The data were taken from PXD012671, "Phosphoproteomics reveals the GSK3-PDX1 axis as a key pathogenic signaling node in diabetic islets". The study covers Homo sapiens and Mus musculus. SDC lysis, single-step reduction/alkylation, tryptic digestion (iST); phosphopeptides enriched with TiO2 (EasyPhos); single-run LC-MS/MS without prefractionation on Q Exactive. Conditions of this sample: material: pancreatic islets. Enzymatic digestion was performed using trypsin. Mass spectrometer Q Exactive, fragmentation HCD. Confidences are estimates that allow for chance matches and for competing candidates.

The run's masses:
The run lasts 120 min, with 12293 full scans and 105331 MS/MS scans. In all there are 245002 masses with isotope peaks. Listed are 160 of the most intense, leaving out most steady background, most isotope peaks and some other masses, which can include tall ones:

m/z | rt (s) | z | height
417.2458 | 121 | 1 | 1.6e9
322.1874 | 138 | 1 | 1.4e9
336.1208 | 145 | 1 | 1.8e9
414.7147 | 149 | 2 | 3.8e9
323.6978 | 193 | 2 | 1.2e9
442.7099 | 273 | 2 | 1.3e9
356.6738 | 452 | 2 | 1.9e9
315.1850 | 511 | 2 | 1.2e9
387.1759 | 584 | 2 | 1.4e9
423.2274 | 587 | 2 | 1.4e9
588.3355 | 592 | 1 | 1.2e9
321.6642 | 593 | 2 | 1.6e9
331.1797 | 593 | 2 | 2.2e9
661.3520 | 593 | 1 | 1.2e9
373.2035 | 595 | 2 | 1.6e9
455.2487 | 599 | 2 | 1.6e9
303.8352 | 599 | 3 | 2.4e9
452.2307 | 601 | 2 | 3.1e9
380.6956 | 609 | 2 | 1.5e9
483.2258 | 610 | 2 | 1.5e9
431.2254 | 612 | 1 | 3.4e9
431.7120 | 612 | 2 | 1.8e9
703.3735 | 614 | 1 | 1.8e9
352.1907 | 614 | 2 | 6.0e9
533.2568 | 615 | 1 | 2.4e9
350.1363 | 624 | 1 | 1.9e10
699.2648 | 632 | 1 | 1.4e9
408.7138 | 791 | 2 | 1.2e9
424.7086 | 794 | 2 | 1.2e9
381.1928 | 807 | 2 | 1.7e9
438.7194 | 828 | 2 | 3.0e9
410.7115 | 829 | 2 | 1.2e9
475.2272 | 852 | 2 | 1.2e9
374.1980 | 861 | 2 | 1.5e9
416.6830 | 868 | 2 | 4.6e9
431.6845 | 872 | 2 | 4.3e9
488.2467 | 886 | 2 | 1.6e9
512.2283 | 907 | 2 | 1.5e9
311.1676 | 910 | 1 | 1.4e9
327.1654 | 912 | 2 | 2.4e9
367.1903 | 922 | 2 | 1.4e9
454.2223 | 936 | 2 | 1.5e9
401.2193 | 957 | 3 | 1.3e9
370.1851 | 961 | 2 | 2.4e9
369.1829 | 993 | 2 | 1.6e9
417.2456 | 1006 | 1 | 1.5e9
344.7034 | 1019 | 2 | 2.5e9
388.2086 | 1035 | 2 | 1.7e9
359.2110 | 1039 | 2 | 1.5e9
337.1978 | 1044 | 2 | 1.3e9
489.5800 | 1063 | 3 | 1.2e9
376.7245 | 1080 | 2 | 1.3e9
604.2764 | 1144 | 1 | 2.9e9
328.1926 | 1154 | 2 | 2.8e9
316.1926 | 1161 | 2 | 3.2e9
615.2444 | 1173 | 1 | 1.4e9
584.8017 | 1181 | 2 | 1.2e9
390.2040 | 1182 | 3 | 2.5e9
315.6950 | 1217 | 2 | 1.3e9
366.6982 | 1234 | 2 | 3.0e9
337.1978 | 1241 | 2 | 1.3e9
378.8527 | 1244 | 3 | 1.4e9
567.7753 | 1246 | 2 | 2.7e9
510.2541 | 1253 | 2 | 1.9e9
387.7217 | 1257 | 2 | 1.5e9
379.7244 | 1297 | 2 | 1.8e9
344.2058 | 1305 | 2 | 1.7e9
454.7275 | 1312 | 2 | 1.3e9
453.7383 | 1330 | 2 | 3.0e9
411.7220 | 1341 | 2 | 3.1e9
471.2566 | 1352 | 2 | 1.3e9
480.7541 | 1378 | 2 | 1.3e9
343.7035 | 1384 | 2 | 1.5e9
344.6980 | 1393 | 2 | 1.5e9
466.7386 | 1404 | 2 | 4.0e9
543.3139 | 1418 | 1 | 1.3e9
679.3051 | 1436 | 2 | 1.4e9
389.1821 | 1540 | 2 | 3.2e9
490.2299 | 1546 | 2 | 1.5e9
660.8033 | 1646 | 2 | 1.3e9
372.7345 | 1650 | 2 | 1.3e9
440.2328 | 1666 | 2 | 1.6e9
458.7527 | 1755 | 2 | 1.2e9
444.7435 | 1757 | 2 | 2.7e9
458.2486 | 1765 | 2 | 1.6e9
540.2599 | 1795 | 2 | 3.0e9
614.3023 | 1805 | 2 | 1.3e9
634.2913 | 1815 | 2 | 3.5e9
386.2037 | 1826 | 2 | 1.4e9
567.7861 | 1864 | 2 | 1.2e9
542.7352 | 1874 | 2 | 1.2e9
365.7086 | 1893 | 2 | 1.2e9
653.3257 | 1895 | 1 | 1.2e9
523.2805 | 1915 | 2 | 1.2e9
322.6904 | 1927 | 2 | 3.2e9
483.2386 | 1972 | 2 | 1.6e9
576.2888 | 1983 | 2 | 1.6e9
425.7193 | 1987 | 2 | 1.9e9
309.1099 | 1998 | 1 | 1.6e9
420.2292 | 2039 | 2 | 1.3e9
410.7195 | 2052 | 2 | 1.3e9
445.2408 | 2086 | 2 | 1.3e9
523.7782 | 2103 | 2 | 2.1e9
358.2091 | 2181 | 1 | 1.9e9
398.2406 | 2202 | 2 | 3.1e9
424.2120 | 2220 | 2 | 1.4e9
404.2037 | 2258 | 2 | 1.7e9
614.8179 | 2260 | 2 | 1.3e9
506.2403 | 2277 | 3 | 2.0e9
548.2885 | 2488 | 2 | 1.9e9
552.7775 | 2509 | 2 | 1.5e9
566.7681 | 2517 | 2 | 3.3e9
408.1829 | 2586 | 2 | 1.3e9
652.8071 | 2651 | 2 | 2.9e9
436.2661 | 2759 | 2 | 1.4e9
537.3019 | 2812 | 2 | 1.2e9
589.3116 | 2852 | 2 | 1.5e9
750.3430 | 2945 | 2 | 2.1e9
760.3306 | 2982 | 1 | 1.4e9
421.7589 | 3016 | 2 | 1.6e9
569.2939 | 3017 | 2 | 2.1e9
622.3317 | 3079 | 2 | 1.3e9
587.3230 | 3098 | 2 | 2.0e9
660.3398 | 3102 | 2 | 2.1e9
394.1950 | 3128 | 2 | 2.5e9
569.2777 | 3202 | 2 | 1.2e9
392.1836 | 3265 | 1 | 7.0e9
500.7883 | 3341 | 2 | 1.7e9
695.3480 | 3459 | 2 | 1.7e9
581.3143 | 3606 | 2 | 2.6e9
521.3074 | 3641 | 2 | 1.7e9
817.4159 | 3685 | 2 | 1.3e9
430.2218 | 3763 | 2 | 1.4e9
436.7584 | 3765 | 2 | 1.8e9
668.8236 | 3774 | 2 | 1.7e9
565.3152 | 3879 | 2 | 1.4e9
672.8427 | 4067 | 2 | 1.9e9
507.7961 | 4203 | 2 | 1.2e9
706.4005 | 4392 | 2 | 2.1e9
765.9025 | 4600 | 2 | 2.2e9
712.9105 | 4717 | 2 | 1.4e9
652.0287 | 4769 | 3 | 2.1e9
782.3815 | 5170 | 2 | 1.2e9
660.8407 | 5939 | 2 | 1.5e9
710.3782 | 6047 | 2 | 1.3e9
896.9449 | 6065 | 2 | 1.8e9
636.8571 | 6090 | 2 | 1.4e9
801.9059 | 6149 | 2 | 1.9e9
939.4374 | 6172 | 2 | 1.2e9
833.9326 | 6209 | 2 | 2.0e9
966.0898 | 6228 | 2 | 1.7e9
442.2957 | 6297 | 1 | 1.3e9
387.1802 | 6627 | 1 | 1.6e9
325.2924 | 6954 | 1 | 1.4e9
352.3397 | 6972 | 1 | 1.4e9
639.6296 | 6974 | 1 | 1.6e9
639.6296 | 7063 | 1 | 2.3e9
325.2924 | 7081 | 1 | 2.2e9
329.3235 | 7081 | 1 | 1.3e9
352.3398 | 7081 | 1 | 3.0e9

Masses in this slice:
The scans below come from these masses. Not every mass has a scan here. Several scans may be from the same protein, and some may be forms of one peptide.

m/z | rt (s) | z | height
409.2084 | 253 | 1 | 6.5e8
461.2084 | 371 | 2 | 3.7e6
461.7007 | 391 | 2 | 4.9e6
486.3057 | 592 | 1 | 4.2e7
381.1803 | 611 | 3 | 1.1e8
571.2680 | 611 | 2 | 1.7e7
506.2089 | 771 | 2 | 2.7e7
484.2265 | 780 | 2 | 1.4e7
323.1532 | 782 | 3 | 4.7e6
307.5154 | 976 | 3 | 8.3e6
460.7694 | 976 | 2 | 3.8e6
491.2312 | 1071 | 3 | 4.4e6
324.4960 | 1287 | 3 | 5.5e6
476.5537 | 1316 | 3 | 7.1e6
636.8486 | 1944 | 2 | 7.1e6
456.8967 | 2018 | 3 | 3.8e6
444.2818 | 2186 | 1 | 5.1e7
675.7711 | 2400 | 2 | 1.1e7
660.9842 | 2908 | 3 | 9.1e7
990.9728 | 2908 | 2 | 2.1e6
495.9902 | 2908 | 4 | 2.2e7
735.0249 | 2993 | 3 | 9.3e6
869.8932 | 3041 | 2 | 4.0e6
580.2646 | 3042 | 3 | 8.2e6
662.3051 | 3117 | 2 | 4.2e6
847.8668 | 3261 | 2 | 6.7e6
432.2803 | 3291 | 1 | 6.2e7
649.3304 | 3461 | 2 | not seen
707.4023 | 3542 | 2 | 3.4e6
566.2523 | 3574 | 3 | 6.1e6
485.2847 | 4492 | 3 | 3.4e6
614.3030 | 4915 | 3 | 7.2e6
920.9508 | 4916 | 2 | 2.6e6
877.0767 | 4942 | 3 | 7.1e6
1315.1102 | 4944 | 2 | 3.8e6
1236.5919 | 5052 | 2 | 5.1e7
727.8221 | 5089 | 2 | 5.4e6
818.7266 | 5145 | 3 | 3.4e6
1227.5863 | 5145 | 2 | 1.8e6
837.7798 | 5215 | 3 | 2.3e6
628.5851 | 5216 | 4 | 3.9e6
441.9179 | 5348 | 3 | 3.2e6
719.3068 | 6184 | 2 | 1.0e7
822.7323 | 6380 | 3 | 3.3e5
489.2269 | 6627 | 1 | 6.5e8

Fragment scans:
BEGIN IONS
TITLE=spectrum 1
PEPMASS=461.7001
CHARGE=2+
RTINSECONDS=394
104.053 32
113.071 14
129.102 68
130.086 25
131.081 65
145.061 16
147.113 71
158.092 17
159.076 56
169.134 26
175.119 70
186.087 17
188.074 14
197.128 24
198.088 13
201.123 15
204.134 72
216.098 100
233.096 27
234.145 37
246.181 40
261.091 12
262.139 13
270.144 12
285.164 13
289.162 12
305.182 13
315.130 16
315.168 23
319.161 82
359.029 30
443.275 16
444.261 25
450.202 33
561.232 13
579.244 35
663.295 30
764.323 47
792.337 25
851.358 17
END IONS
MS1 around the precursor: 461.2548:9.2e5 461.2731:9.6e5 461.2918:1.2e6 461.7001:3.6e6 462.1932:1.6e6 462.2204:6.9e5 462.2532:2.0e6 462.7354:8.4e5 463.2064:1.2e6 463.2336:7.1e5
Rank 1: ASGQEMN(+0.98)GK (confidence 99%)
Annotation:
- b3, 216.098
- y3, 319.161
- y2, 204.134
- y1, 147.113
- y1-H2O, 129.102
- a2, 131.081
- b2, 159.076
- y7, 764.323
- y5, 579.244
- y4, 450.202
- immonium M, 104.053
- int(EM-CO), 233.096
- y1-NH3, 130.086
- y8, 851.358
- int(GQ), 186.087
- int(GQ-CO), 158.092
- int(SG), 145.061
- int(GQE), 315.130
- y5-H2O, 561.232
- b3-H2O, 198.088
- int(EM), 261.091

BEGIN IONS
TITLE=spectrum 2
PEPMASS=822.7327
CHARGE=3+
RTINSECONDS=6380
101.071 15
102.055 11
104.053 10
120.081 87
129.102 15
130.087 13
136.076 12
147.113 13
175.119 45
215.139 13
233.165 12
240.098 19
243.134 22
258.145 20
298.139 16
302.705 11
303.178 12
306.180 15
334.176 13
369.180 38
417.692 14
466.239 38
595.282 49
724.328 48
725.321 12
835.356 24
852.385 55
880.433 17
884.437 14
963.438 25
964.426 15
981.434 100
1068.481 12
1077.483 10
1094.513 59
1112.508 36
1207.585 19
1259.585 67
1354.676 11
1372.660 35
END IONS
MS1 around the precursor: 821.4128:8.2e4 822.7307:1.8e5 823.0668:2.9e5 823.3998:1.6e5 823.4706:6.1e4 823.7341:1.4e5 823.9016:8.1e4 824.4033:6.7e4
Rank 1: LQQLFN(-17.03)HTM(+15.99)FILEQEEYQR (confidence 30%); else LQ(-17.03)QLFNHTM(+15.99)FILEQEEYQR (confidence 15%); else LQQ(-17.03)LFNHTM(+15.99)FILEQEEYQR (confidence 15%); else LQ(-17.03)QLFNH(+15.99)TMFILEQEEYQR (confidence 10%)
These differ only in where the modification sits.
Annotation (first sequence):
- y7, 981.434
- immonium F, 120.081
- b10, 1259.585
- y8, 1094.513
- y6, 852.385
- y4, 595.282
- y5, 724.328
- y1, 175.119
- y3, 466.239
- b9, 1112.508
- b11, 1372.660
- y6-NH3, 835.356
- int(LE), 243.134
- y9, 1207.585
- immonium Q, 101.071
- y6-H2O++, 417.692
- int(LE-CO), 215.139
- immonium Y, 136.076
- y2, 303.178
- immonium E, 102.055
- y10, 1354.676
- y8-NH3, 1077.483
- immonium M, 104.053

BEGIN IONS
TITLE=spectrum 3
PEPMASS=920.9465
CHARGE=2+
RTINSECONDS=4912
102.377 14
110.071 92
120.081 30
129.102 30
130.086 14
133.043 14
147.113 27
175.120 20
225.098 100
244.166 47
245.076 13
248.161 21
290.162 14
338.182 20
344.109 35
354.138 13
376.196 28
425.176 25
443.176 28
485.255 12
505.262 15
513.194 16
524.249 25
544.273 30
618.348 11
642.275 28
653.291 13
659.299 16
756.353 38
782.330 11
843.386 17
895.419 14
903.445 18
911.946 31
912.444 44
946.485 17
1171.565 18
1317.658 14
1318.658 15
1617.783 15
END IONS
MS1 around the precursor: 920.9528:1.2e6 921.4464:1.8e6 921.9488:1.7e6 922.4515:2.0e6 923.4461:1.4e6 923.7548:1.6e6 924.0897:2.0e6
Rank 1: HSQ(+0.98)AVEELAEQLEQTK (confidence 99%)
Annotation:
- b2, 225.098
- immonium H, 110.071
- prec-NH3++, 912.444
- prec-H2O++, 911.946
- y1-H2O, 129.102
- y1, 147.113
- b4, 425.176
- b5, 524.249
- y2, 248.161
- y8, 946.485
- y4, 505.262
- y11 13C, 1318.658
- b8, 895.419
- y11, 1317.658
- y1-NH3, 130.086
- b6, 653.291
- b3, 354.138
- y5, 618.348
- b7, 782.330

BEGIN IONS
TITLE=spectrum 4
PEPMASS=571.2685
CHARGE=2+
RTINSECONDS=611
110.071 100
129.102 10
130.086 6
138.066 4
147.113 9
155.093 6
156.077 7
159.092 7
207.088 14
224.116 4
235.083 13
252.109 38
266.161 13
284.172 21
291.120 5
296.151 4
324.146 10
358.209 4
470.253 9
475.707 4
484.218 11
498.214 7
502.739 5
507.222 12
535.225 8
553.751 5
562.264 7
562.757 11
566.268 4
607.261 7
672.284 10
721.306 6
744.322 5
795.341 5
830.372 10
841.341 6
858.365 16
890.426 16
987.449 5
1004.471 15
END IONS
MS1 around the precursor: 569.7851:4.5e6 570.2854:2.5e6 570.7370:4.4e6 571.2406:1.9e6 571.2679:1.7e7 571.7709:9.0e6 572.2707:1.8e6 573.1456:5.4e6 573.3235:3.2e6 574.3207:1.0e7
Rank 1: HNGPEHWHK (confidence 99%)
Annotation:
- immonium H, 110.071
- b2, 252.109
- y2, 284.172
- b7, 858.365
- y7, 890.426
- y8, 1004.471
- y2-H2O, 266.161
- b2-NH3, 235.083
- prec-NH3++, 562.757
- b6, 672.284
- int(HW), 324.146
- y1-H2O, 129.102
- a7, 830.372
- y1, 147.113
- y3, 470.253
- b5, 535.225
- prec-H2O++, 562.264
- immonium W, 159.092
- b8++, 498.214
- b7-NH3, 841.341
- y1-NH3, 130.086
- y8++, 502.739
- y8-NH3, 987.449
- b3-H2O, 291.120
- int(HW-CO), 296.151
- a2, 224.116

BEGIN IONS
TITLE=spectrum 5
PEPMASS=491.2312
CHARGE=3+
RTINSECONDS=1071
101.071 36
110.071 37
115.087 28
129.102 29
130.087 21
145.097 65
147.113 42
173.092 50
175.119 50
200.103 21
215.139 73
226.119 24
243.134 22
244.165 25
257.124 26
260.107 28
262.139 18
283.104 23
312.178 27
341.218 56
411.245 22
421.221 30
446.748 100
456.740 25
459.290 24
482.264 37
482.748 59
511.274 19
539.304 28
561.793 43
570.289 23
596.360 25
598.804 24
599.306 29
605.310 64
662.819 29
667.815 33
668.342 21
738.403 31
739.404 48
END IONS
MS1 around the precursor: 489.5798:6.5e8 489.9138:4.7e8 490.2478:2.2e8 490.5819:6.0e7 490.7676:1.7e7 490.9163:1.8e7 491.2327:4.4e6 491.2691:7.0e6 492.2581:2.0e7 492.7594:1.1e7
Rank 1: M(+15.99)DSTEPAYSEK(+42.05)R (confidence 80%)
Annotation:
- y7++, 446.748
- y10++, 605.310
- y1, 175.119
- y9++, 561.793
- y11++, 662.819
- y8++, 511.274

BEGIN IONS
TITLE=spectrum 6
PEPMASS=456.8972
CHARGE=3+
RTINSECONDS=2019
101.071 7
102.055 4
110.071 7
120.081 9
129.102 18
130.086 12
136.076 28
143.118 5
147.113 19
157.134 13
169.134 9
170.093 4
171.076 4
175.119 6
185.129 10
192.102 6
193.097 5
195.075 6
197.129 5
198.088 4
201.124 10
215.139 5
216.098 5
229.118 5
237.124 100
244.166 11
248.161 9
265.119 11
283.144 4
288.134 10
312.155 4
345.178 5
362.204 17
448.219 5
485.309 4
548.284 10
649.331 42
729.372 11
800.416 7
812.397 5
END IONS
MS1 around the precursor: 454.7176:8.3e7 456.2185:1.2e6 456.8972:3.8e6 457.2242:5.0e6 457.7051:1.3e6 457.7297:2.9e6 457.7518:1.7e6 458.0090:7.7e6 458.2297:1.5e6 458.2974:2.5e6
Rank 1: QSPVDIDTH(+57.02)TAK (confidence 30%)
Annotation:
- y1, 147.113
- y1-H2O, 129.102
- y1-NH3, 130.086
- y2-NH3, 201.124
- immonium H, 110.071
- a1, 101.071
- b2, 216.098
- b2-H2O, 198.088

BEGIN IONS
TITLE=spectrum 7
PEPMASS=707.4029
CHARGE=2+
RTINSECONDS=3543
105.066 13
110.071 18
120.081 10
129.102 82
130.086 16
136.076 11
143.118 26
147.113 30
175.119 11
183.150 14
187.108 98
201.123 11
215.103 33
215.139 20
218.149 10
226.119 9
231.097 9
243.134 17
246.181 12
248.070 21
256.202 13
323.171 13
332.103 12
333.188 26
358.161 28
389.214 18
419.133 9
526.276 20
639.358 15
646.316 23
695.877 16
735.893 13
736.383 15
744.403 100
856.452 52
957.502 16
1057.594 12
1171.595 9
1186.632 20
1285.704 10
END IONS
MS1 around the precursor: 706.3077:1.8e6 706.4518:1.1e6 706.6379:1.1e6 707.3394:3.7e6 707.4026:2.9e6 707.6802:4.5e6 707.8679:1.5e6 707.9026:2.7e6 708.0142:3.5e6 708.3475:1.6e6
Rank 1: no peptide assigned

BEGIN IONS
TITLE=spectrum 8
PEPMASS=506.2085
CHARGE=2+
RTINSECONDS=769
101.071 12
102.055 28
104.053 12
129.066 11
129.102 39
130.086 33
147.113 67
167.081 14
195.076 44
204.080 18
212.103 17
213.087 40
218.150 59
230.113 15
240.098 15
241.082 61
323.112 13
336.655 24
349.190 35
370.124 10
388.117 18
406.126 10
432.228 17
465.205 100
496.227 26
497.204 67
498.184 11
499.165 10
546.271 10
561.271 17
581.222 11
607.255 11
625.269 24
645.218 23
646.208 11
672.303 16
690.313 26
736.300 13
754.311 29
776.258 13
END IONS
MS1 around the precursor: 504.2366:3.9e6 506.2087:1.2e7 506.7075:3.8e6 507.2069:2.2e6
Rank 1: QEEEM(+15.99)MAK (confidence 98%)
Annotation:
- prec-H2O++, 497.204
- y1, 147.113
- b2-NH3, 241.082
- y2, 218.150
- y1-H2O, 129.102
- y3, 349.190
- y1-NH3, 130.086
- y6, 754.311
- immonium E, 102.055
- y6-CH4SO, 690.313
- y4, 496.227
- y5, 625.269
- b5-H2O, 645.218
- int(EEM(+15.99)-H2O), 388.117
- y4-CH4SO, 432.228
- y5-CH4SO, 561.271
- a2, 230.113
- b2-H2O, 240.098
- b6-H2O, 776.258
- y6-H2O, 736.300
- immonium M, 104.053
- a1, 101.071
- b4-H2O, 498.184
- b5-NH3, 646.208
- y5-H2O, 607.255
- b4-NH3, 499.165
- int(EEM(+15.99)), 406.126
- b3-NH3, 370.124

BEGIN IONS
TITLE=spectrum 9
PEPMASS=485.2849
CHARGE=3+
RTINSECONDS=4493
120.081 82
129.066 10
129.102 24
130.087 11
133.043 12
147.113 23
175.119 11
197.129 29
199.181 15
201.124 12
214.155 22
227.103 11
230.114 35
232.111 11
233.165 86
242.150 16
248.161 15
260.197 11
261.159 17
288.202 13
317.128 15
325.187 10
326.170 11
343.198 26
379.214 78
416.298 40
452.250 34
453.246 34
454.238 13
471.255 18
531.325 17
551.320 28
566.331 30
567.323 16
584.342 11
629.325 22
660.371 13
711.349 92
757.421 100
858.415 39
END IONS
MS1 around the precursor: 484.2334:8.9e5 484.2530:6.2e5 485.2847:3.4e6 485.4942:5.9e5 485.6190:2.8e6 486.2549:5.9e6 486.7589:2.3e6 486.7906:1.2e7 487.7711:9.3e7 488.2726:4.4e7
Rank 1: QITQLLPEDLRK (confidence 99%)
Annotation:
- y6, 757.421
- y6++, 379.214
- y3, 416.298
- int(TQ), 230.114
- b4-H2O, 453.246
- b5-H2O, 566.331
- b3, 343.198
- y1-H2O, 129.102
- y1, 147.113
- a2, 214.155
- b4, 471.255
- y4, 531.325
- b2, 242.150
- y5, 660.371
- y1-NH3, 130.087
- b3-NH3, 326.170
- b5, 584.342
- int(PE), 227.103
- b3-H2O, 325.187

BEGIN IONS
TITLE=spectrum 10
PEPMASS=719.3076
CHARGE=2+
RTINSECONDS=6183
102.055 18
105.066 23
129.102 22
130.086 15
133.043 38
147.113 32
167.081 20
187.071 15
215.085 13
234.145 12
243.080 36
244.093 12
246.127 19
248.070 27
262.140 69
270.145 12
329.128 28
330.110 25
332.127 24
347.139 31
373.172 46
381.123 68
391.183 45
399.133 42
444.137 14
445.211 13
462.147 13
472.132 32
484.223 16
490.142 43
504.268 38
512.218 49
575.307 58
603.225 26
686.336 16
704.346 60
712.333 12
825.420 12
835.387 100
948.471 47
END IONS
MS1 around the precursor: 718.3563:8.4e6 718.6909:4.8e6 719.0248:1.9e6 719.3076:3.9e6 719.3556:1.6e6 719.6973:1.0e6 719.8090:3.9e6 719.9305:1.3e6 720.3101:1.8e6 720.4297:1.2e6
Rank 1: (-17.03)-QMSC(+57.02)LMEALEDK (confidence 99%)
Annotation:
- y7, 835.387
- y2, 262.140
- y6, 704.346
- y5, 575.307
- y8, 948.471
- y3-H2O, 373.172
- y3, 391.183
- b4, 490.142
- immonium C(cam), 133.043
- y4, 504.268
- b2, 243.080
- b4-H2O, 472.132
- y1, 147.113
- int(SC(+57.02)), 248.070
- b5, 603.225
- b3, 330.110
- int(MEA), 332.127
- y1-H2O, 129.102
- immonium E, 102.055
- y6-H2O, 686.336
- y1-NH3, 130.086
- int(LMEA), 445.211
- a4, 462.147
- a2, 215.085

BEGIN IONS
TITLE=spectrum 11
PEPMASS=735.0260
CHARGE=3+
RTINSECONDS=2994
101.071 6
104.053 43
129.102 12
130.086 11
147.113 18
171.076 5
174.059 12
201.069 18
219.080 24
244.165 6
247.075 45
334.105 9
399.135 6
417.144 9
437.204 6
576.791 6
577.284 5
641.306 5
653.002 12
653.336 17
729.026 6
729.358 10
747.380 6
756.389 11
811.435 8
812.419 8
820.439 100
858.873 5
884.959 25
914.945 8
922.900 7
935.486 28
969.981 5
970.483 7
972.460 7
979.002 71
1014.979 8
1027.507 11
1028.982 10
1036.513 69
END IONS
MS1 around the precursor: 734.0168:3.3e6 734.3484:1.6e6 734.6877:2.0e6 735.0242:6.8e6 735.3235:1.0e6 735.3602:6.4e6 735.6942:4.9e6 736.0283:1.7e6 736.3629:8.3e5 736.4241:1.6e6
Rank 1: MDSTEPAYSEK(+42.05)RYDEIVK (confidence 35%)
Annotation:
- y13++, 820.439
- y16++, 979.002
- y17++, 1036.513
- b2, 247.075
- immonium M, 104.053
- y15++, 935.486
- y14++, 884.959
- a2, 219.080
- y1, 147.113
- y16+++ 13C, 653.336
- y16+++, 653.002
- y1-H2O, 129.102
- y17-H2O++, 1027.507
- y1-NH3, 130.086
- prec-H2O+++ 13C, 729.358
- b17++, 1028.982
- b3, 334.105
- b4-H2O, 417.144
- y13-H2O++, 811.435
- y16-NH3++, 970.483
- b15++, 922.900
- prec-H2O+++, 729.026

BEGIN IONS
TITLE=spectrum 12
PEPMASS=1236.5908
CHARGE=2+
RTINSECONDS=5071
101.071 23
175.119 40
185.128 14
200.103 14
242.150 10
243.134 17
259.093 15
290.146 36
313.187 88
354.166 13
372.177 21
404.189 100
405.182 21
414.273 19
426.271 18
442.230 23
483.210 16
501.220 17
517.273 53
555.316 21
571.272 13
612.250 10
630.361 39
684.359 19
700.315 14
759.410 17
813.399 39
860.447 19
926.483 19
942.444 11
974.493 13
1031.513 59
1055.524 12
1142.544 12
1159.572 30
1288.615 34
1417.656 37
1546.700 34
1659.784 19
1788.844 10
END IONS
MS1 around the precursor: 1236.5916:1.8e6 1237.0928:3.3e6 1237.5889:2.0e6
Rank 1: IAQLEEELEEEQGNTELINDR (confidence 99%)
Annotation:
- y3, 404.189
- b3, 313.187
- y9, 1031.513
- y4, 517.273
- y1, 175.119
- b7, 813.399
- y5, 630.361
- y12, 1417.656
- y2, 290.146
- y11, 1288.615
- y13, 1546.700
- y10, 1159.572
- int(AQLE), 442.230
- immonium Q, 101.071
- int(LEE), 372.177
- b5, 555.316
- b6, 684.359
- y14, 1659.784
- y7, 860.447
- b8, 926.483
- b4, 426.271
- int(LEEE), 501.220
- int(LE), 243.134
- int(EE), 259.093
- int(AQ), 200.103
- b2, 185.128
- int(LEE-H2O), 354.166
- y8, 974.493
- b9, 1055.524
- y10-NH3, 1142.544
- int(QL), 242.150

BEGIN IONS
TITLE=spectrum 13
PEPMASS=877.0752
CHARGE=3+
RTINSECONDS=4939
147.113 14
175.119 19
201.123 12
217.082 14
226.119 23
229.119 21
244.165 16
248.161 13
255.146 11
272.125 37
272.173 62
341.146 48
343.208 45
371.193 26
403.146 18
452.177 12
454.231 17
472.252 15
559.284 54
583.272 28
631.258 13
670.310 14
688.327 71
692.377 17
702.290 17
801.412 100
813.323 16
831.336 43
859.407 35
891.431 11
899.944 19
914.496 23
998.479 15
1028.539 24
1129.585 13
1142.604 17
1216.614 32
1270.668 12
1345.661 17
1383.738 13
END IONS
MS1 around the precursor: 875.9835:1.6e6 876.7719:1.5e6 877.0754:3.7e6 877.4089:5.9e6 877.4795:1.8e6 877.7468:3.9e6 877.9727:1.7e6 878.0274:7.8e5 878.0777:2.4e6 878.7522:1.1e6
Rank 1: LDSEADAEPQDLESTNLLESEAPR (confidence 99%)
Annotation:
- y7, 801.412
- y6, 688.327
- y2, 272.173
- y5, 559.284
- int(PQD), 341.146
- y3, 343.208
- b8, 831.336
- y11, 1216.614
- int(PQDLE), 583.272
- y9, 1028.539
- int(PQ), 226.119
- y8, 914.496
- b2, 229.119
- y16++, 899.944
- y1, 175.119
- int(DSEA), 403.146
- y12, 1345.661
- b7, 702.290
- int(PQDL), 454.231
- b8-H2O, 813.323
- y4, 472.252
- y6-H2O, 670.310
- int(SE), 217.082
- b6, 631.258
- y10, 1129.585
- a2, 201.123
- y2-NH3, 255.146
- y16-NH3++, 891.431
Probable co-eluting peptide: GDVVLQSDHVIETLTK, 2+, precursor 877.47. Ions: y1 147.113, y2 248.161, b3 272.125, b4 371.193, y10 1142.604, y11 1270.668

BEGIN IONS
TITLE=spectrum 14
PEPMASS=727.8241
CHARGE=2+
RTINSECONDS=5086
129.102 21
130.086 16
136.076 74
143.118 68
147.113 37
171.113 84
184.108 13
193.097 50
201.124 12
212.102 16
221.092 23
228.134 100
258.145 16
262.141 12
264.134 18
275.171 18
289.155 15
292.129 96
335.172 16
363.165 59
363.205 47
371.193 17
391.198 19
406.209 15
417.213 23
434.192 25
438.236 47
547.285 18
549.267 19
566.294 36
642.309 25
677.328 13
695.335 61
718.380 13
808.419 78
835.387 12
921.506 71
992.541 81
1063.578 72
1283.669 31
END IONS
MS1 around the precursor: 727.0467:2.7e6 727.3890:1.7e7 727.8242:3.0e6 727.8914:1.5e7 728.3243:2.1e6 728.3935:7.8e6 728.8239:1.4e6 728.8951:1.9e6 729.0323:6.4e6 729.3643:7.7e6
Compared with scan 10, the neutral mass is about 17.03 Da heavier. Recurring here: scan 10's y1, y2 and y7.
Rank 1: QMSC(+57.02)LMEALEDK (confidence 90%)
Annotation:
- y1, 147.113
- y1-H2O, 129.102
- y1-NH3, 130.086
- y7, 835.387
- y2, 262.141

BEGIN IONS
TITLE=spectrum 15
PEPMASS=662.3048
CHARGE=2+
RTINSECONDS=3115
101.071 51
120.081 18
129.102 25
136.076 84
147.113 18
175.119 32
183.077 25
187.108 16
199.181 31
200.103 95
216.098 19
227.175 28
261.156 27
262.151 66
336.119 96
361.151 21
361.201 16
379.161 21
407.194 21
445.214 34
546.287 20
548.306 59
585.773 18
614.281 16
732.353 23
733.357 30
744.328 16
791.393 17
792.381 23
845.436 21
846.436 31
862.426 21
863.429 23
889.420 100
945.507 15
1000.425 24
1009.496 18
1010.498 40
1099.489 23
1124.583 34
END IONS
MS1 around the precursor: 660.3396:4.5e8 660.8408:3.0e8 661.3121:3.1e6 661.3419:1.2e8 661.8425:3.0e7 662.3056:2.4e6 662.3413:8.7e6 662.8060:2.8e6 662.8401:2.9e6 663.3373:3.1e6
Rank 1: YGDVPC(+57.02)LDQTR (confidence 90%)
Annotation:
- y7, 889.420
- b3, 336.119
- immonium Y, 136.076
- immonium Q, 101.071
- y7++, 445.214
- y1, 175.119

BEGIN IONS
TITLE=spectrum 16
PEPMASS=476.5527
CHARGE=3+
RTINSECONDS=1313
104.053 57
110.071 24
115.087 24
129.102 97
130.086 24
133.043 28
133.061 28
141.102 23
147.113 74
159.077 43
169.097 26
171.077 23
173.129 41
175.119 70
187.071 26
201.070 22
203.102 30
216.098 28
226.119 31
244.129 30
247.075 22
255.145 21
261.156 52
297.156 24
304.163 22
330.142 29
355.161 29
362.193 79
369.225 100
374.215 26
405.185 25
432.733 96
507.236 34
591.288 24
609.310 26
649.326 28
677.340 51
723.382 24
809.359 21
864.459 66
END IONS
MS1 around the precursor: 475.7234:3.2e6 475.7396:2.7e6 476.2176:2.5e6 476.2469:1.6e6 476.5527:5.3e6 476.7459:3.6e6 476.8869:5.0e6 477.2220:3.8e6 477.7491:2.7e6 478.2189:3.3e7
Rank 1: unidentified

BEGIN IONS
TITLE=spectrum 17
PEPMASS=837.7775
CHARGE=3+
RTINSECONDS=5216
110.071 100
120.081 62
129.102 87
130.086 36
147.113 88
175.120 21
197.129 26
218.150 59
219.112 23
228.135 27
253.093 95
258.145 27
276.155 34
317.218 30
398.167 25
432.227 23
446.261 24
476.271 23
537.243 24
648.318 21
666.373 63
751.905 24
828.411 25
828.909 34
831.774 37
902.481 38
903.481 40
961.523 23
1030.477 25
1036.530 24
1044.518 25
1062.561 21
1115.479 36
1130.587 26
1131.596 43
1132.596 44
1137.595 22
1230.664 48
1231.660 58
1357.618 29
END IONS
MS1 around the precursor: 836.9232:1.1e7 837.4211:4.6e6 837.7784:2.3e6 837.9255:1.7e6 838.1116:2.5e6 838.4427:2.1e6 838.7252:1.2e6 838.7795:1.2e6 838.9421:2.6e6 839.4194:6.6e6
Rank 1: KPVVC(+57.02)GVSSLGIDHTSLLGDTVEK (confidence 90%)
Annotation:
- immonium H, 110.071
- y1, 147.113
- y1-H2O, 129.102
- prec-H2O+++, 831.774
- y1-NH3, 130.086
- y2, 276.155
- y2-H2O, 258.145
- y20++, 1044.518
- y4, 476.271
- y9, 961.523
- y6, 648.318
- y10, 1062.561

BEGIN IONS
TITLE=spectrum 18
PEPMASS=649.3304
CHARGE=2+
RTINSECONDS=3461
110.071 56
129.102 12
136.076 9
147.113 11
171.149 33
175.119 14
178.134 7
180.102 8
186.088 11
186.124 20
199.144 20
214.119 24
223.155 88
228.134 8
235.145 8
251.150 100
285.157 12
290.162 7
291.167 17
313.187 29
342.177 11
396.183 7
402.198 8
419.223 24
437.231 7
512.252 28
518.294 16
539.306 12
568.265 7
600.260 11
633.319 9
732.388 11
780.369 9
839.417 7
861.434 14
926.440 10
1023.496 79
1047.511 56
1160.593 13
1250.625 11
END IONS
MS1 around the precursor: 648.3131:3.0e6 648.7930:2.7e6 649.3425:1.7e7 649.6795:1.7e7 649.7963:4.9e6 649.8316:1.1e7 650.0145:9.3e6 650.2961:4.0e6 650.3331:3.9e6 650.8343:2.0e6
Rank 1: HLWEVDVQGSK (confidence 99%)
Annotation:
- b2, 251.150
- a2, 223.155
- immonium H, 110.071
- y9, 1047.511
- y4, 419.223
- y3, 291.167
- y5, 518.294
- y8, 861.434
- y10, 1160.593
- int(VQG), 285.157
- y1-H2O, 129.102
- y7, 732.388
- y1, 147.113
- int(QG), 186.088
- y6, 633.319
- b6, 780.369
- int(VQ), 228.134
- y4-NH3, 402.198
- b3, 437.231
Probable co-eluting peptide: VVNVANVGAVPSGQDNIHR, 3+, precursor 649.35. Ions: y1 175.119, b2 199.144, b3 313.187, y4 539.306, y7 839.417, y8 926.440, y9 1023.496, y12 1250.625

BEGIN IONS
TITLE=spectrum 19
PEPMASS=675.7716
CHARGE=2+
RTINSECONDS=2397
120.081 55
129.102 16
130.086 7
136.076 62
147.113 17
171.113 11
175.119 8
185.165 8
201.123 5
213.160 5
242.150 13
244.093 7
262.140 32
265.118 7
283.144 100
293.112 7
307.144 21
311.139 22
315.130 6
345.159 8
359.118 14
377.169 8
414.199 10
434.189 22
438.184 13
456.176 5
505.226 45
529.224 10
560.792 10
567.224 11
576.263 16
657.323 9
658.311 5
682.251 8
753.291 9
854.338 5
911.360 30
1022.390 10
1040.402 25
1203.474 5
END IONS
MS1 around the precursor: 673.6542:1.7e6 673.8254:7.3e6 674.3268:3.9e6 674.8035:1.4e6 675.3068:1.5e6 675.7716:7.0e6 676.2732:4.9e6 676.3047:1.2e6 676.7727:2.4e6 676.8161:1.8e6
Rank 1: FYEGTADEMC(+57.02)K (confidence 99%)
Annotation:
- a2, 283.144
- immonium Y, 136.076
- immonium F, 120.081
- y8, 911.360
- y9, 1040.402
- b2, 311.139
- y2, 307.144
- y1, 147.113
- y1-H2O, 129.102
- y3, 438.184
- y4, 567.224
- y9-H2O, 1022.390
- y6, 753.291
- y5, 682.251
- int(YE), 293.112
- int(YE-CO), 265.118
- y1-NH3, 130.086
- y7, 854.338
- y10, 1203.474

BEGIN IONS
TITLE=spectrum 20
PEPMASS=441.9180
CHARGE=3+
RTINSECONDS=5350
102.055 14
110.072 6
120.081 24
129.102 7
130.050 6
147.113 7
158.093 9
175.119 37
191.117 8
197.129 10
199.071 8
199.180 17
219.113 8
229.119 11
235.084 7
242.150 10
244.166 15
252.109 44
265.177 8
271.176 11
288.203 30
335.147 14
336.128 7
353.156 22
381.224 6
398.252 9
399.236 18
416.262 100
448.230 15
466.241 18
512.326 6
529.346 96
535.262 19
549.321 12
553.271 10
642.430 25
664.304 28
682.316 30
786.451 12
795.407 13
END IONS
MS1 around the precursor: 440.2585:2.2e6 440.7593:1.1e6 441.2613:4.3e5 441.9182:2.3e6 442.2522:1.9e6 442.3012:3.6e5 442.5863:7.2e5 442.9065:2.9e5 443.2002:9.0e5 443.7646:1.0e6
Rank 1: NHTLSELLQLR (confidence 99%)
Annotation:
- y3, 416.262
- y4, 529.346
- b2, 252.109
- y1, 175.119
- b6, 682.316
- y2, 288.203
- b6-H2O, 664.304
- y5, 642.430
- b3, 353.156
- b5-H2O, 535.262
- b4, 466.241
- y3-NH3, 399.236
- b4-H2O, 448.230
- b3-H2O, 335.147
- immonium E, 102.055
- b7, 795.407
- y2-NH3, 271.176
- b5, 553.271
- int(LQ), 242.150
- y1-NH3, 158.093
- y3-H2O, 398.252
- y4++, 265.177
- b2-NH3, 235.084
- b3-NH3, 336.128
- immonium H, 110.072

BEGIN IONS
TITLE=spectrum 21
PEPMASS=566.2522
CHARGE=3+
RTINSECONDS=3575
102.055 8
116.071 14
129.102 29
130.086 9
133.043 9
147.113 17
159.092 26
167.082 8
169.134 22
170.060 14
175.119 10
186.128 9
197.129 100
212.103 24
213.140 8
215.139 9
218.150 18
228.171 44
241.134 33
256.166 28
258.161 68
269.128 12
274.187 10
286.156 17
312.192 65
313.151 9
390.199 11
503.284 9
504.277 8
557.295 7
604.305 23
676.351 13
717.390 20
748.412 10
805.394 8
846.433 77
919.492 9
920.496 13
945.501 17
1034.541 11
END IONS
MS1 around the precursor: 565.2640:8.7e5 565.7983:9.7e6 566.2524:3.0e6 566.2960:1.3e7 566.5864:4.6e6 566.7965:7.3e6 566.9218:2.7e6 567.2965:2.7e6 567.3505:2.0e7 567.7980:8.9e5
Rank 1: MEDSVGC(+57.02)LETAEEVK (confidence 60%)
Annotation:
- y2-H2O, 228.171
- y1-H2O, 129.102
- y1, 147.113
- y6, 676.351
- y1-NH3, 130.086
- immonium C(cam), 133.043
- immonium E, 102.055
- y7, 805.394
- y5-H2O, 557.295

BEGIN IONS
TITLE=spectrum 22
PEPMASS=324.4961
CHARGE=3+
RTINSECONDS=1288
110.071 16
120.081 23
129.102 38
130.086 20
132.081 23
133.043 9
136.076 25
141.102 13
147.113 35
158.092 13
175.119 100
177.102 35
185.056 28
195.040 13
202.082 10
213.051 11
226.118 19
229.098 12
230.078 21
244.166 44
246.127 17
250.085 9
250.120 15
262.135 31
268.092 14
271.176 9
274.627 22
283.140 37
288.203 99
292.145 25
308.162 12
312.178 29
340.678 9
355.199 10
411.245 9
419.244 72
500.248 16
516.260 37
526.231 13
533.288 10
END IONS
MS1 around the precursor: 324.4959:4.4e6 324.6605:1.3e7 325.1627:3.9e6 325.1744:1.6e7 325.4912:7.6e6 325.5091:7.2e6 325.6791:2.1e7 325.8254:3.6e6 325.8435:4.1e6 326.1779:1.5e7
Rank 1: C(+57.02)LESAVHR (confidence 20%); else DNIPEDLR (confidence 5%)
Different peptides fit this precursor.
Annotation (first sequence):
- y1, 175.119
- y2, 312.178
- a2, 246.127
- immonium H, 110.071
- y1-NH3, 158.092
- y6-H2O++, 340.678
- y3, 411.245
- a1, 133.043

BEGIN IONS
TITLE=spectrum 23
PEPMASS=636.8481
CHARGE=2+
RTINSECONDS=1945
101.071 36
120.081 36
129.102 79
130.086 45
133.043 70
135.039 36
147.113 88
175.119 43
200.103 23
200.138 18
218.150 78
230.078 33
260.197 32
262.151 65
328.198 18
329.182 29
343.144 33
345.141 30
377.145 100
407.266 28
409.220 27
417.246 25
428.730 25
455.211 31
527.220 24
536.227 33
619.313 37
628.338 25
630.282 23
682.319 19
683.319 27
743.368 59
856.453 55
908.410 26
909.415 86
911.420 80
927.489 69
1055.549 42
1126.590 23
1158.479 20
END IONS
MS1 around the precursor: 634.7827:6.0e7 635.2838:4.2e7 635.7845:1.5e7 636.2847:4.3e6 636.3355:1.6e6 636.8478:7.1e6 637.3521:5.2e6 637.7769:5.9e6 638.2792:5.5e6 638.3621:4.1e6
Rank 1: (+57.02)-ASREEILAQAK (confidence 40%); else ASRE(+57.02)EILAQAK (confidence 5%); else ASREE(+57.02)ILAQAK (confidence 5%)
These differ only in where the modification sits.
Annotation (first sequence):
- y1, 147.113
- y1-H2O, 129.102
- y2, 218.150
- b8, 927.489
- b6, 743.368
- b7, 856.453
- y1-NH3, 130.086
- b9, 1055.549
- a1, 101.071
- y3-NH3, 329.182
- b7++, 428.730
- y4, 417.246
- prec-NH3++, 628.338
- b5, 630.282
- b10, 1126.590
- y2-H2O, 200.138
- y3-H2O, 328.198

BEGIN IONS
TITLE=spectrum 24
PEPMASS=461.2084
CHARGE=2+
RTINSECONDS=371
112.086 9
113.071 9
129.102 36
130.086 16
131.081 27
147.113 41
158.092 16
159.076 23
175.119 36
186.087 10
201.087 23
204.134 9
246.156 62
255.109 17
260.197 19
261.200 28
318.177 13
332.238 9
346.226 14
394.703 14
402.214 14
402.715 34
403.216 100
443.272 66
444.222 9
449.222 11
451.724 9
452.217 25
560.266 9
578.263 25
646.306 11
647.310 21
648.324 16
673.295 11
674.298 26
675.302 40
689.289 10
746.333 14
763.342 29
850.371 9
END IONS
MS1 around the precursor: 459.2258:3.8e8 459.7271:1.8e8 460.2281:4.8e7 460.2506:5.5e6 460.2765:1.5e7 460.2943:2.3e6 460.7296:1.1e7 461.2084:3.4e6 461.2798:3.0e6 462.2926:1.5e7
Compared with scan 1, this peptide measures about 0.98 Da lighter. Recurring here: that scan's b2, y1 and y2. Moved by the same mass: scan 1's y3 to 318.177, y4 to 449.222, y5 to 578.263, y7 to 763.342, y8 to 850.371.
Rank 1: ASGQEMNGK (confidence 99%)
Annotation:
- y1, 147.113
- y1-H2O, 129.102
- y7, 763.342
- a2, 131.081
- y5, 578.263
- b2, 159.076
- y1-NH3, 130.086
- y3, 318.177
- y4, 449.222
- y6-NH3, 689.289
- y2, 204.134
- y8, 850.371

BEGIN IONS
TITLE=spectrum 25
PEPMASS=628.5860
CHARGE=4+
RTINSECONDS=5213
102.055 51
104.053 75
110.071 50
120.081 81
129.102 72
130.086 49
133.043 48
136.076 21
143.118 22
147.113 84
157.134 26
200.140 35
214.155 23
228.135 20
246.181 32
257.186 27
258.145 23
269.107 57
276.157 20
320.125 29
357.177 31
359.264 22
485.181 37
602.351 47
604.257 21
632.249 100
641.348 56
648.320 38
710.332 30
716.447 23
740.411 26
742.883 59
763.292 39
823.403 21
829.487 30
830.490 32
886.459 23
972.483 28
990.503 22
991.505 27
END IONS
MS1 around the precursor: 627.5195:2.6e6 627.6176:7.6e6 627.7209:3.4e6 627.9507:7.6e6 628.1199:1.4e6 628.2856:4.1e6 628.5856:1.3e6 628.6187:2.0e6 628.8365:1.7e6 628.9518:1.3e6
The same neutral mass as scan 17, at another charge and at about the same time. The peaks in common include that scan's y1, y2 and y6.
Rank 1: KPVVC(+57.02)GVSSLGIDHTSLLGDTVEK (confidence 90%)
Annotation:
- y1, 147.113
- y1-H2O, 129.102
- y14++, 742.883
- b6, 641.348
- immonium E, 102.055
- immonium H, 110.071
- y1-NH3, 130.086
- immonium C(cam), 133.043
- y6, 648.320
- b7, 740.411
- y2-H2O, 258.145
- y17++, 886.459
- y2, 276.157
Probable co-eluting peptide: HMSEFMEC(+57.02)NLNELVK, 3+, precursor 627.62. Ions: y2 246.181, b2 269.107, y3 359.264, b4 485.181, y5 602.351, b5 632.249, b6 763.292

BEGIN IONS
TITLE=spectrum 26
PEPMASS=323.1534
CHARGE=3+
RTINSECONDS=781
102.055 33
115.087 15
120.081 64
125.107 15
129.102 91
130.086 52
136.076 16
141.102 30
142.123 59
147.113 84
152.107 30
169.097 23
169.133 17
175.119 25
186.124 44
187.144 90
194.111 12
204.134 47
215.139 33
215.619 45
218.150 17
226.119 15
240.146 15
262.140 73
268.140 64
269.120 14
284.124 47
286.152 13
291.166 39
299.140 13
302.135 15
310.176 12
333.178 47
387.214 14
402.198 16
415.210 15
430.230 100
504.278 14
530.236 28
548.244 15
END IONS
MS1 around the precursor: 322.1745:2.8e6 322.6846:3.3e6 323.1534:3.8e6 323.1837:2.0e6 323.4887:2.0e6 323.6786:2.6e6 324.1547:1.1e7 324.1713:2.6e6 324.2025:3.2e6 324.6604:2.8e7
Rank 1: ERFDESGK (confidence 99%)
Annotation:
- y1-H2O, 129.102
- y1, 147.113
- b2-H2O, 268.140
- immonium F, 120.081
- y1-NH3, 130.086
- y2, 204.134
- y2-H2O, 186.124
- y3, 291.166
- a1, 102.055
- b4-H2O, 530.236
- y4-H2O, 402.198
- b3-H2O, 415.210
- b4, 548.244
- b2, 286.152

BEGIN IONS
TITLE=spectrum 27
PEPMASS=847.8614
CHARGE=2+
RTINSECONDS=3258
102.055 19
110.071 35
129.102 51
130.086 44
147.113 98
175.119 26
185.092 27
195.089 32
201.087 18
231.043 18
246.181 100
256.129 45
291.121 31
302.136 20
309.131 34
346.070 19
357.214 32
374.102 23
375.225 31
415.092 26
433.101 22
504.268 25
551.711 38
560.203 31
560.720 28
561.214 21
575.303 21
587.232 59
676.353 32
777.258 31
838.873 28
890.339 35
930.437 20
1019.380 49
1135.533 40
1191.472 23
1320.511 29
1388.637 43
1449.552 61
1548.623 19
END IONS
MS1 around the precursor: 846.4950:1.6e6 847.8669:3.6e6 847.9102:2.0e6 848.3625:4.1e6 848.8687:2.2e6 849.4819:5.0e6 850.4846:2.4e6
Rank 1: M(+15.99)ED(-18.01)SVGC(+57.02)LETAEEVK (confidence 70%); else M(+15.99)E(-18.01)DSVGC(+57.02)LETAEEVK (confidence 20%)
These differ only in where the modification sits.
Annotation (first sequence):
- y2, 246.181
- y1, 147.113
- b13, 1449.552
- y1-H2O, 129.102
- b9, 1019.380
- y1-NH3, 130.086
- y10, 1135.533
- b8, 890.339
- y6, 676.353
- y3-H2O, 357.214
- b7, 777.258
- y3, 375.225
- b5, 560.203
- b12, 1320.511
- y4, 504.268
- b3, 374.102
- b11, 1191.472
- y5, 575.303
- int(ETA), 302.136
- immonium E, 102.055
- b14, 1548.623
- int(AE), 201.087

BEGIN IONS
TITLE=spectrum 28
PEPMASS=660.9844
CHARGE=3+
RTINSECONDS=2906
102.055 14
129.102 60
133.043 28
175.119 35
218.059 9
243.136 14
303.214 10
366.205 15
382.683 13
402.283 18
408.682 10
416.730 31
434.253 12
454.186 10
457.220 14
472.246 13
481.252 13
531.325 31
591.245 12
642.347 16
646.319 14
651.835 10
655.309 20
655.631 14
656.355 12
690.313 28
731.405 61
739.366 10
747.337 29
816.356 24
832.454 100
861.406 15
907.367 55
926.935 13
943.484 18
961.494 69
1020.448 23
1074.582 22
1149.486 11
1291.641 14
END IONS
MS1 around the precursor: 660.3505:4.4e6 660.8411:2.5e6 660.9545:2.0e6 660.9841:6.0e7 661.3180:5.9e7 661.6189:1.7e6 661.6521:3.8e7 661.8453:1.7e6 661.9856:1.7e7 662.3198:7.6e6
Rank 1: KMEDSVGC(+57.02)LETAEEVKR (confidence 99%)
Annotation:
- y7, 832.454
- y8, 961.494
- y6, 731.405
- b8, 907.367
- y1, 175.119
- y7++, 416.730
- y4, 531.325
- b7, 747.337
- b6, 690.313
- immonium C(cam), 133.043
- b9, 1020.448
- y9, 1074.582
- prec-NH3+++, 655.309
- y3, 402.283
- y8-H2O, 943.484
- y6++, 366.205
- y15++, 861.406
- y11, 1291.641
- immonium E, 102.055
- y11++, 646.319
- int(LE), 243.136
- y8-H2O++, 472.246
- y8++, 481.252
- b5, 591.245
- b10, 1149.486
- y13++, 739.366
- y2, 303.214
- b8++, 454.186
- int(GC(+57.02)), 218.059

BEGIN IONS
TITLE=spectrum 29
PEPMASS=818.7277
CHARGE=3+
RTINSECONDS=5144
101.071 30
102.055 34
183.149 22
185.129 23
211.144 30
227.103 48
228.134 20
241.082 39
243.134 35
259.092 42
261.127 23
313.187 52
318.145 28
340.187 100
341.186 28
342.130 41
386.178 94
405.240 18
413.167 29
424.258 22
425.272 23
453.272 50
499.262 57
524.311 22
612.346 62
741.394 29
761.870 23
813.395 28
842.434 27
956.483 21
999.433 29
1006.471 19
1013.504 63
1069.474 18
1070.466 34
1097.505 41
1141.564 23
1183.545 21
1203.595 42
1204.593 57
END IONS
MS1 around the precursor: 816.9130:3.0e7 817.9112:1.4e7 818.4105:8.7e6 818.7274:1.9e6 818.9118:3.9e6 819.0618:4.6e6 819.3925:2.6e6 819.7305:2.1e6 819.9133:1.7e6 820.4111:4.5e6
Compared with scan 12, this peptide measures about 18.01 Da lighter. The peaks in common include that scan's b2, b3 and b7. Moved by the same mass: scan 12's y3 to 386.178, y4 to 499.262, y5 to 612.346, y7 to 842.434, y8 to 956.483.
Rank 1: IAQLEEELEEEQGNTELIND(-18.01)R (confidence 85%)
Annotation:
- y3, 386.178
- y9, 1013.504
- y5, 612.346
- y4, 499.262
- b3, 313.187
- immonium E, 102.055
- immonium Q, 101.071
- y6, 741.394
- b7, 813.395
- y7, 842.434
- b2, 185.129
- y10, 1141.564
- y8, 956.483

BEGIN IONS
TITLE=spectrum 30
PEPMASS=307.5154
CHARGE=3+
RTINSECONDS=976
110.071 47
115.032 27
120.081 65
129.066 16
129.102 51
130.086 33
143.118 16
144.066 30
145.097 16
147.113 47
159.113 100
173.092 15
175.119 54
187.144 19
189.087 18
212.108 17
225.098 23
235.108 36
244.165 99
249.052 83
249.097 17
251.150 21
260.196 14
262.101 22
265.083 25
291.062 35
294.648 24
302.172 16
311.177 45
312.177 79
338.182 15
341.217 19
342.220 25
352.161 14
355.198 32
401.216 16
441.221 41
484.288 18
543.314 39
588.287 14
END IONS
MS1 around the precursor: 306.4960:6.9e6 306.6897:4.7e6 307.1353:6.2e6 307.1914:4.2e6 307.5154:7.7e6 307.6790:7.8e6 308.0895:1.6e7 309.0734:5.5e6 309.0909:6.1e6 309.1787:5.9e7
Rank 1: SVIHSHIK (confidence 99%)
Annotation:
- a2, 159.113
- y1-H2O, 129.102
- immonium H, 110.071
- y1, 147.113
- y5++, 311.177
- y1-NH3, 130.086
- y4, 484.288
- y5-H2O++, 302.172
- int(IHS), 338.182
- y2, 260.196

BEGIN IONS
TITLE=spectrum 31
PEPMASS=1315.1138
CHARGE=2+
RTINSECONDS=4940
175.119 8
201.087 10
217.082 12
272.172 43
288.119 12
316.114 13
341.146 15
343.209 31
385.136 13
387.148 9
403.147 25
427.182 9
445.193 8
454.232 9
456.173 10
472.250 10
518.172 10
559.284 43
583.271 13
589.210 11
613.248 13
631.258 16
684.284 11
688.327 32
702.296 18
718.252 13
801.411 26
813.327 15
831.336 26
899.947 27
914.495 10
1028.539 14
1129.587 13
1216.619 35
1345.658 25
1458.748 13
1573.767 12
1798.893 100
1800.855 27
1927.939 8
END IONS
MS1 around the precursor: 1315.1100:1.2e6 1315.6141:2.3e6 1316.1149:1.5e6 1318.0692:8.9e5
Same neutral mass as scan 13, in a different charge state and at about the same time. Recurring here: scan 13's y6, y7, y8, y9, y10, y11, y12 and y16++.
Rank 1: LDSEADAEPQDLESTNLLESEAPR (confidence 99%)
Annotation:
- y16, 1798.893
- y5, 559.284
- y2, 272.172
- y11, 1216.619
- y6, 688.327
- y3, 343.209
- y16++, 899.947
- b8, 831.336
- y7, 801.411
- int(DSEA), 403.147
- y12, 1345.658
- b7, 702.296
- b6, 631.258
- b8-H2O, 813.327
- int(PQD), 341.146
- y9, 1028.539
- b6-H2O, 613.248
- int(PQDLE), 583.271
- y13, 1458.748
- int(EAD), 316.114
- y10, 1129.587
- int(SE), 217.082
- int(SEA), 288.119
- y14, 1573.767
- b7-H2O, 684.284
- y8, 914.495
- y4, 472.250
- int(EA), 201.087
- b4-H2O, 427.182
- int(PQDL), 454.232
- int(EADA), 387.148
- y17, 1927.939
- y1, 175.119
- b4, 445.193

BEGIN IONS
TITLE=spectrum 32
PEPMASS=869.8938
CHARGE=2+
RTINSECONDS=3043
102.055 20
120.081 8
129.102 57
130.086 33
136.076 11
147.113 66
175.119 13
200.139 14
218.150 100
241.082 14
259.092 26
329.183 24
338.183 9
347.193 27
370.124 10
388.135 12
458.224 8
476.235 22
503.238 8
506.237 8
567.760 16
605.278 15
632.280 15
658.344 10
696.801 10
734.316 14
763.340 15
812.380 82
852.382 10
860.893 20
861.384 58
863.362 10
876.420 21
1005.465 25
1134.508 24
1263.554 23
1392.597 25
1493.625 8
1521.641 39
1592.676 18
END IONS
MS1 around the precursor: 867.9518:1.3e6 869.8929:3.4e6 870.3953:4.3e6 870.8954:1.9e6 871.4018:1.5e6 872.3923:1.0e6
Rank 1: N(+0.98)SFREQLEEEEEAK (confidence 99%)
Annotation:
- y2, 218.150
- y13++, 812.380
- y1, 147.113
- prec-NH3++, 861.384
- y1-H2O, 129.102
- b12, 1521.641
- y1-NH3, 130.086
- y3, 347.193
- int(EE), 259.092
- b8, 1005.465
- b11, 1392.597
- y3-H2O, 329.183
- b9, 1134.508
- b10, 1263.554
- y4, 476.235
- b7, 876.420
- prec-H2O++, 860.893
- immonium E, 102.055
- b13, 1592.676
- b9++, 567.760
- b6, 763.340
- y5, 605.278
- b10++, 632.280
- int(EE-H2O), 241.082
- y2-H2O, 200.139
- y6, 734.316
- int(EEE), 388.135
- int(EEE-H2O), 370.124
- y7, 863.362
- b11++, 696.801
- b8++, 503.238
- b4, 506.237
- immonium F, 120.081
- y4-H2O, 458.224

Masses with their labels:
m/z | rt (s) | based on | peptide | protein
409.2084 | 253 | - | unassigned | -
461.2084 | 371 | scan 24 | ASGQEMNGK | TPPP3
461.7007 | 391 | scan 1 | ASGQEMN(+0.98)GK | TPPP3
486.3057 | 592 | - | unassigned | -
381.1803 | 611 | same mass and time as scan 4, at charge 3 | HNGPEHWHK | CA2
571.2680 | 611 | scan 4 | HNGPEHWHK | CA2
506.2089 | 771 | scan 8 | QEEEM(+15.99)MAK | MYH9
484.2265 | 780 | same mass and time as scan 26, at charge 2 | ERFDESGK | TPPP3 (or a close relative)
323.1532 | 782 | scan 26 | ERFDESGK | TPPP3 (or a close relative)
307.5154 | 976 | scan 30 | SVIHSHIK | IFI16
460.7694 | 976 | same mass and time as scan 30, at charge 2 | SVIHSHIK | IFI16
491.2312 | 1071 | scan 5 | M(+15.99)DSTEPAYSEK(+42.05)R (uncertain) | EEF1A2, if the peptide is right
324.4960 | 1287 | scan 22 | C(+57.02)LESAVHR (only a guess) | GLG1, if the peptide is right
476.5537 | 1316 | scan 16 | unassigned | -
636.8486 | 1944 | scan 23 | (+57.02)-ASREEILAQAK (only a guess) | MYH9, if the peptide is right
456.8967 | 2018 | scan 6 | QSPVDIDTH(+57.02)TAK (only a guess) | CA2, if the peptide is right
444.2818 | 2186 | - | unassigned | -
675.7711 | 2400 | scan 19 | FYEGTADEMC(+57.02)K | HAGH
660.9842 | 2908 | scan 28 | KMEDSVGC(+57.02)LETAEEVKR | MYH9
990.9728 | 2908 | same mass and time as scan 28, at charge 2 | KMEDSVGC(+57.02)LETAEEVKR | MYH9
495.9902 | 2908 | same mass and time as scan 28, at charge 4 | KMEDSVGC(+57.02)LETAEEVKR | MYH9
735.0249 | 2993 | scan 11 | MDSTEPAYSEK(+42.05)RYDEIVK (only a guess) | EEF1A2, if the peptide is right
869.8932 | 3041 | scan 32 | N(+0.98)SFREQLEEEEEAK | MYH9
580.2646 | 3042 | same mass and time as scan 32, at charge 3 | N(+0.98)SFREQLEEEEEAK | MYH9
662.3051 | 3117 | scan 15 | YGDVPC(+57.02)LDQTR | PTPN9
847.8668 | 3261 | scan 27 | M(+15.99)ED(-18.01)SVGC(+57.02)LETAEEVK (site uncertain) | MYH9
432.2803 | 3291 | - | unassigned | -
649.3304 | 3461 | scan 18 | HLWEVDVQGSK | ASL
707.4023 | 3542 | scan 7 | unassigned | -
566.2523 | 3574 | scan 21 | MEDSVGC(+57.02)LETAEEVK (uncertain) | MYH9, if the peptide is right
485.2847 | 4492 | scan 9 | QITQLLPEDLRK | HDDC2
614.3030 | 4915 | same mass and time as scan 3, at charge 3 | HSQ(+0.98)AVEELAEQLEQTK | MYH9
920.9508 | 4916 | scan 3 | HSQ(+0.98)AVEELAEQLEQTK | MYH9
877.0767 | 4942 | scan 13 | LDSEADAEPQDLESTNLLESEAPR | TRIM47
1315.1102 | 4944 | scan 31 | LDSEADAEPQDLESTNLLESEAPR | TRIM47
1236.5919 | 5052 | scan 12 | IAQLEEELEEEQGNTELINDR | MYH9
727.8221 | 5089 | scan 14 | QMSC(+57.02)LMEALEDK | GLG1
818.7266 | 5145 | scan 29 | IAQLEEELEEEQGNTELIND(-18.01)R | MYH9
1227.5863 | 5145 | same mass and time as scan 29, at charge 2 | IAQLEEELEEEQGNTELIND(-18.01)R | MYH9
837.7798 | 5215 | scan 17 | KPVVC(+57.02)GVSSLGIDHTSLLGDTVEK | FPGS
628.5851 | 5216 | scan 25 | KPVVC(+57.02)GVSSLGIDHTSLLGDTVEK | FPGS
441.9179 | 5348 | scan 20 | NHTLSELLQLR | TRIM47
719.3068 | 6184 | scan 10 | (-17.03)-QMSC(+57.02)LMEALEDK | GLG1
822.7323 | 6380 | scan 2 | LQQLFN(-17.03)HTM(+15.99)FILEQEEYQR (only a guess) | MYH9 (or a close relative), if the peptide is right
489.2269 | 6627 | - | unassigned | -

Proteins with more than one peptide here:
- Scans 1, 24 and 26: 2 peptides of Tubulin polymerization-promoting protein family member 3 (TPPP3, Q9BW30). These scans cover residues 25-33 and 137-144 of its 176 residues. 1 of the peptides could also come from a close relative.
- Scans 3, 8, 12, 27, 28, 29 and 32: 6 peptides of Myosin-9 (MYH9, P35579). These scans cover residues 843-850, 1194-1209, 1339-1352, 1372-1388 and 1731-1751 of its 1960 residues. Scans 2, 21 and 23 may belong here too.
- Scans 13, 20 and 31: 2 peptides of E3 ubiquitin-protein ligase TRIM47 (TRIM47, Q96LD4). These scans cover residues 70-80 and 397-420 of its 638 residues.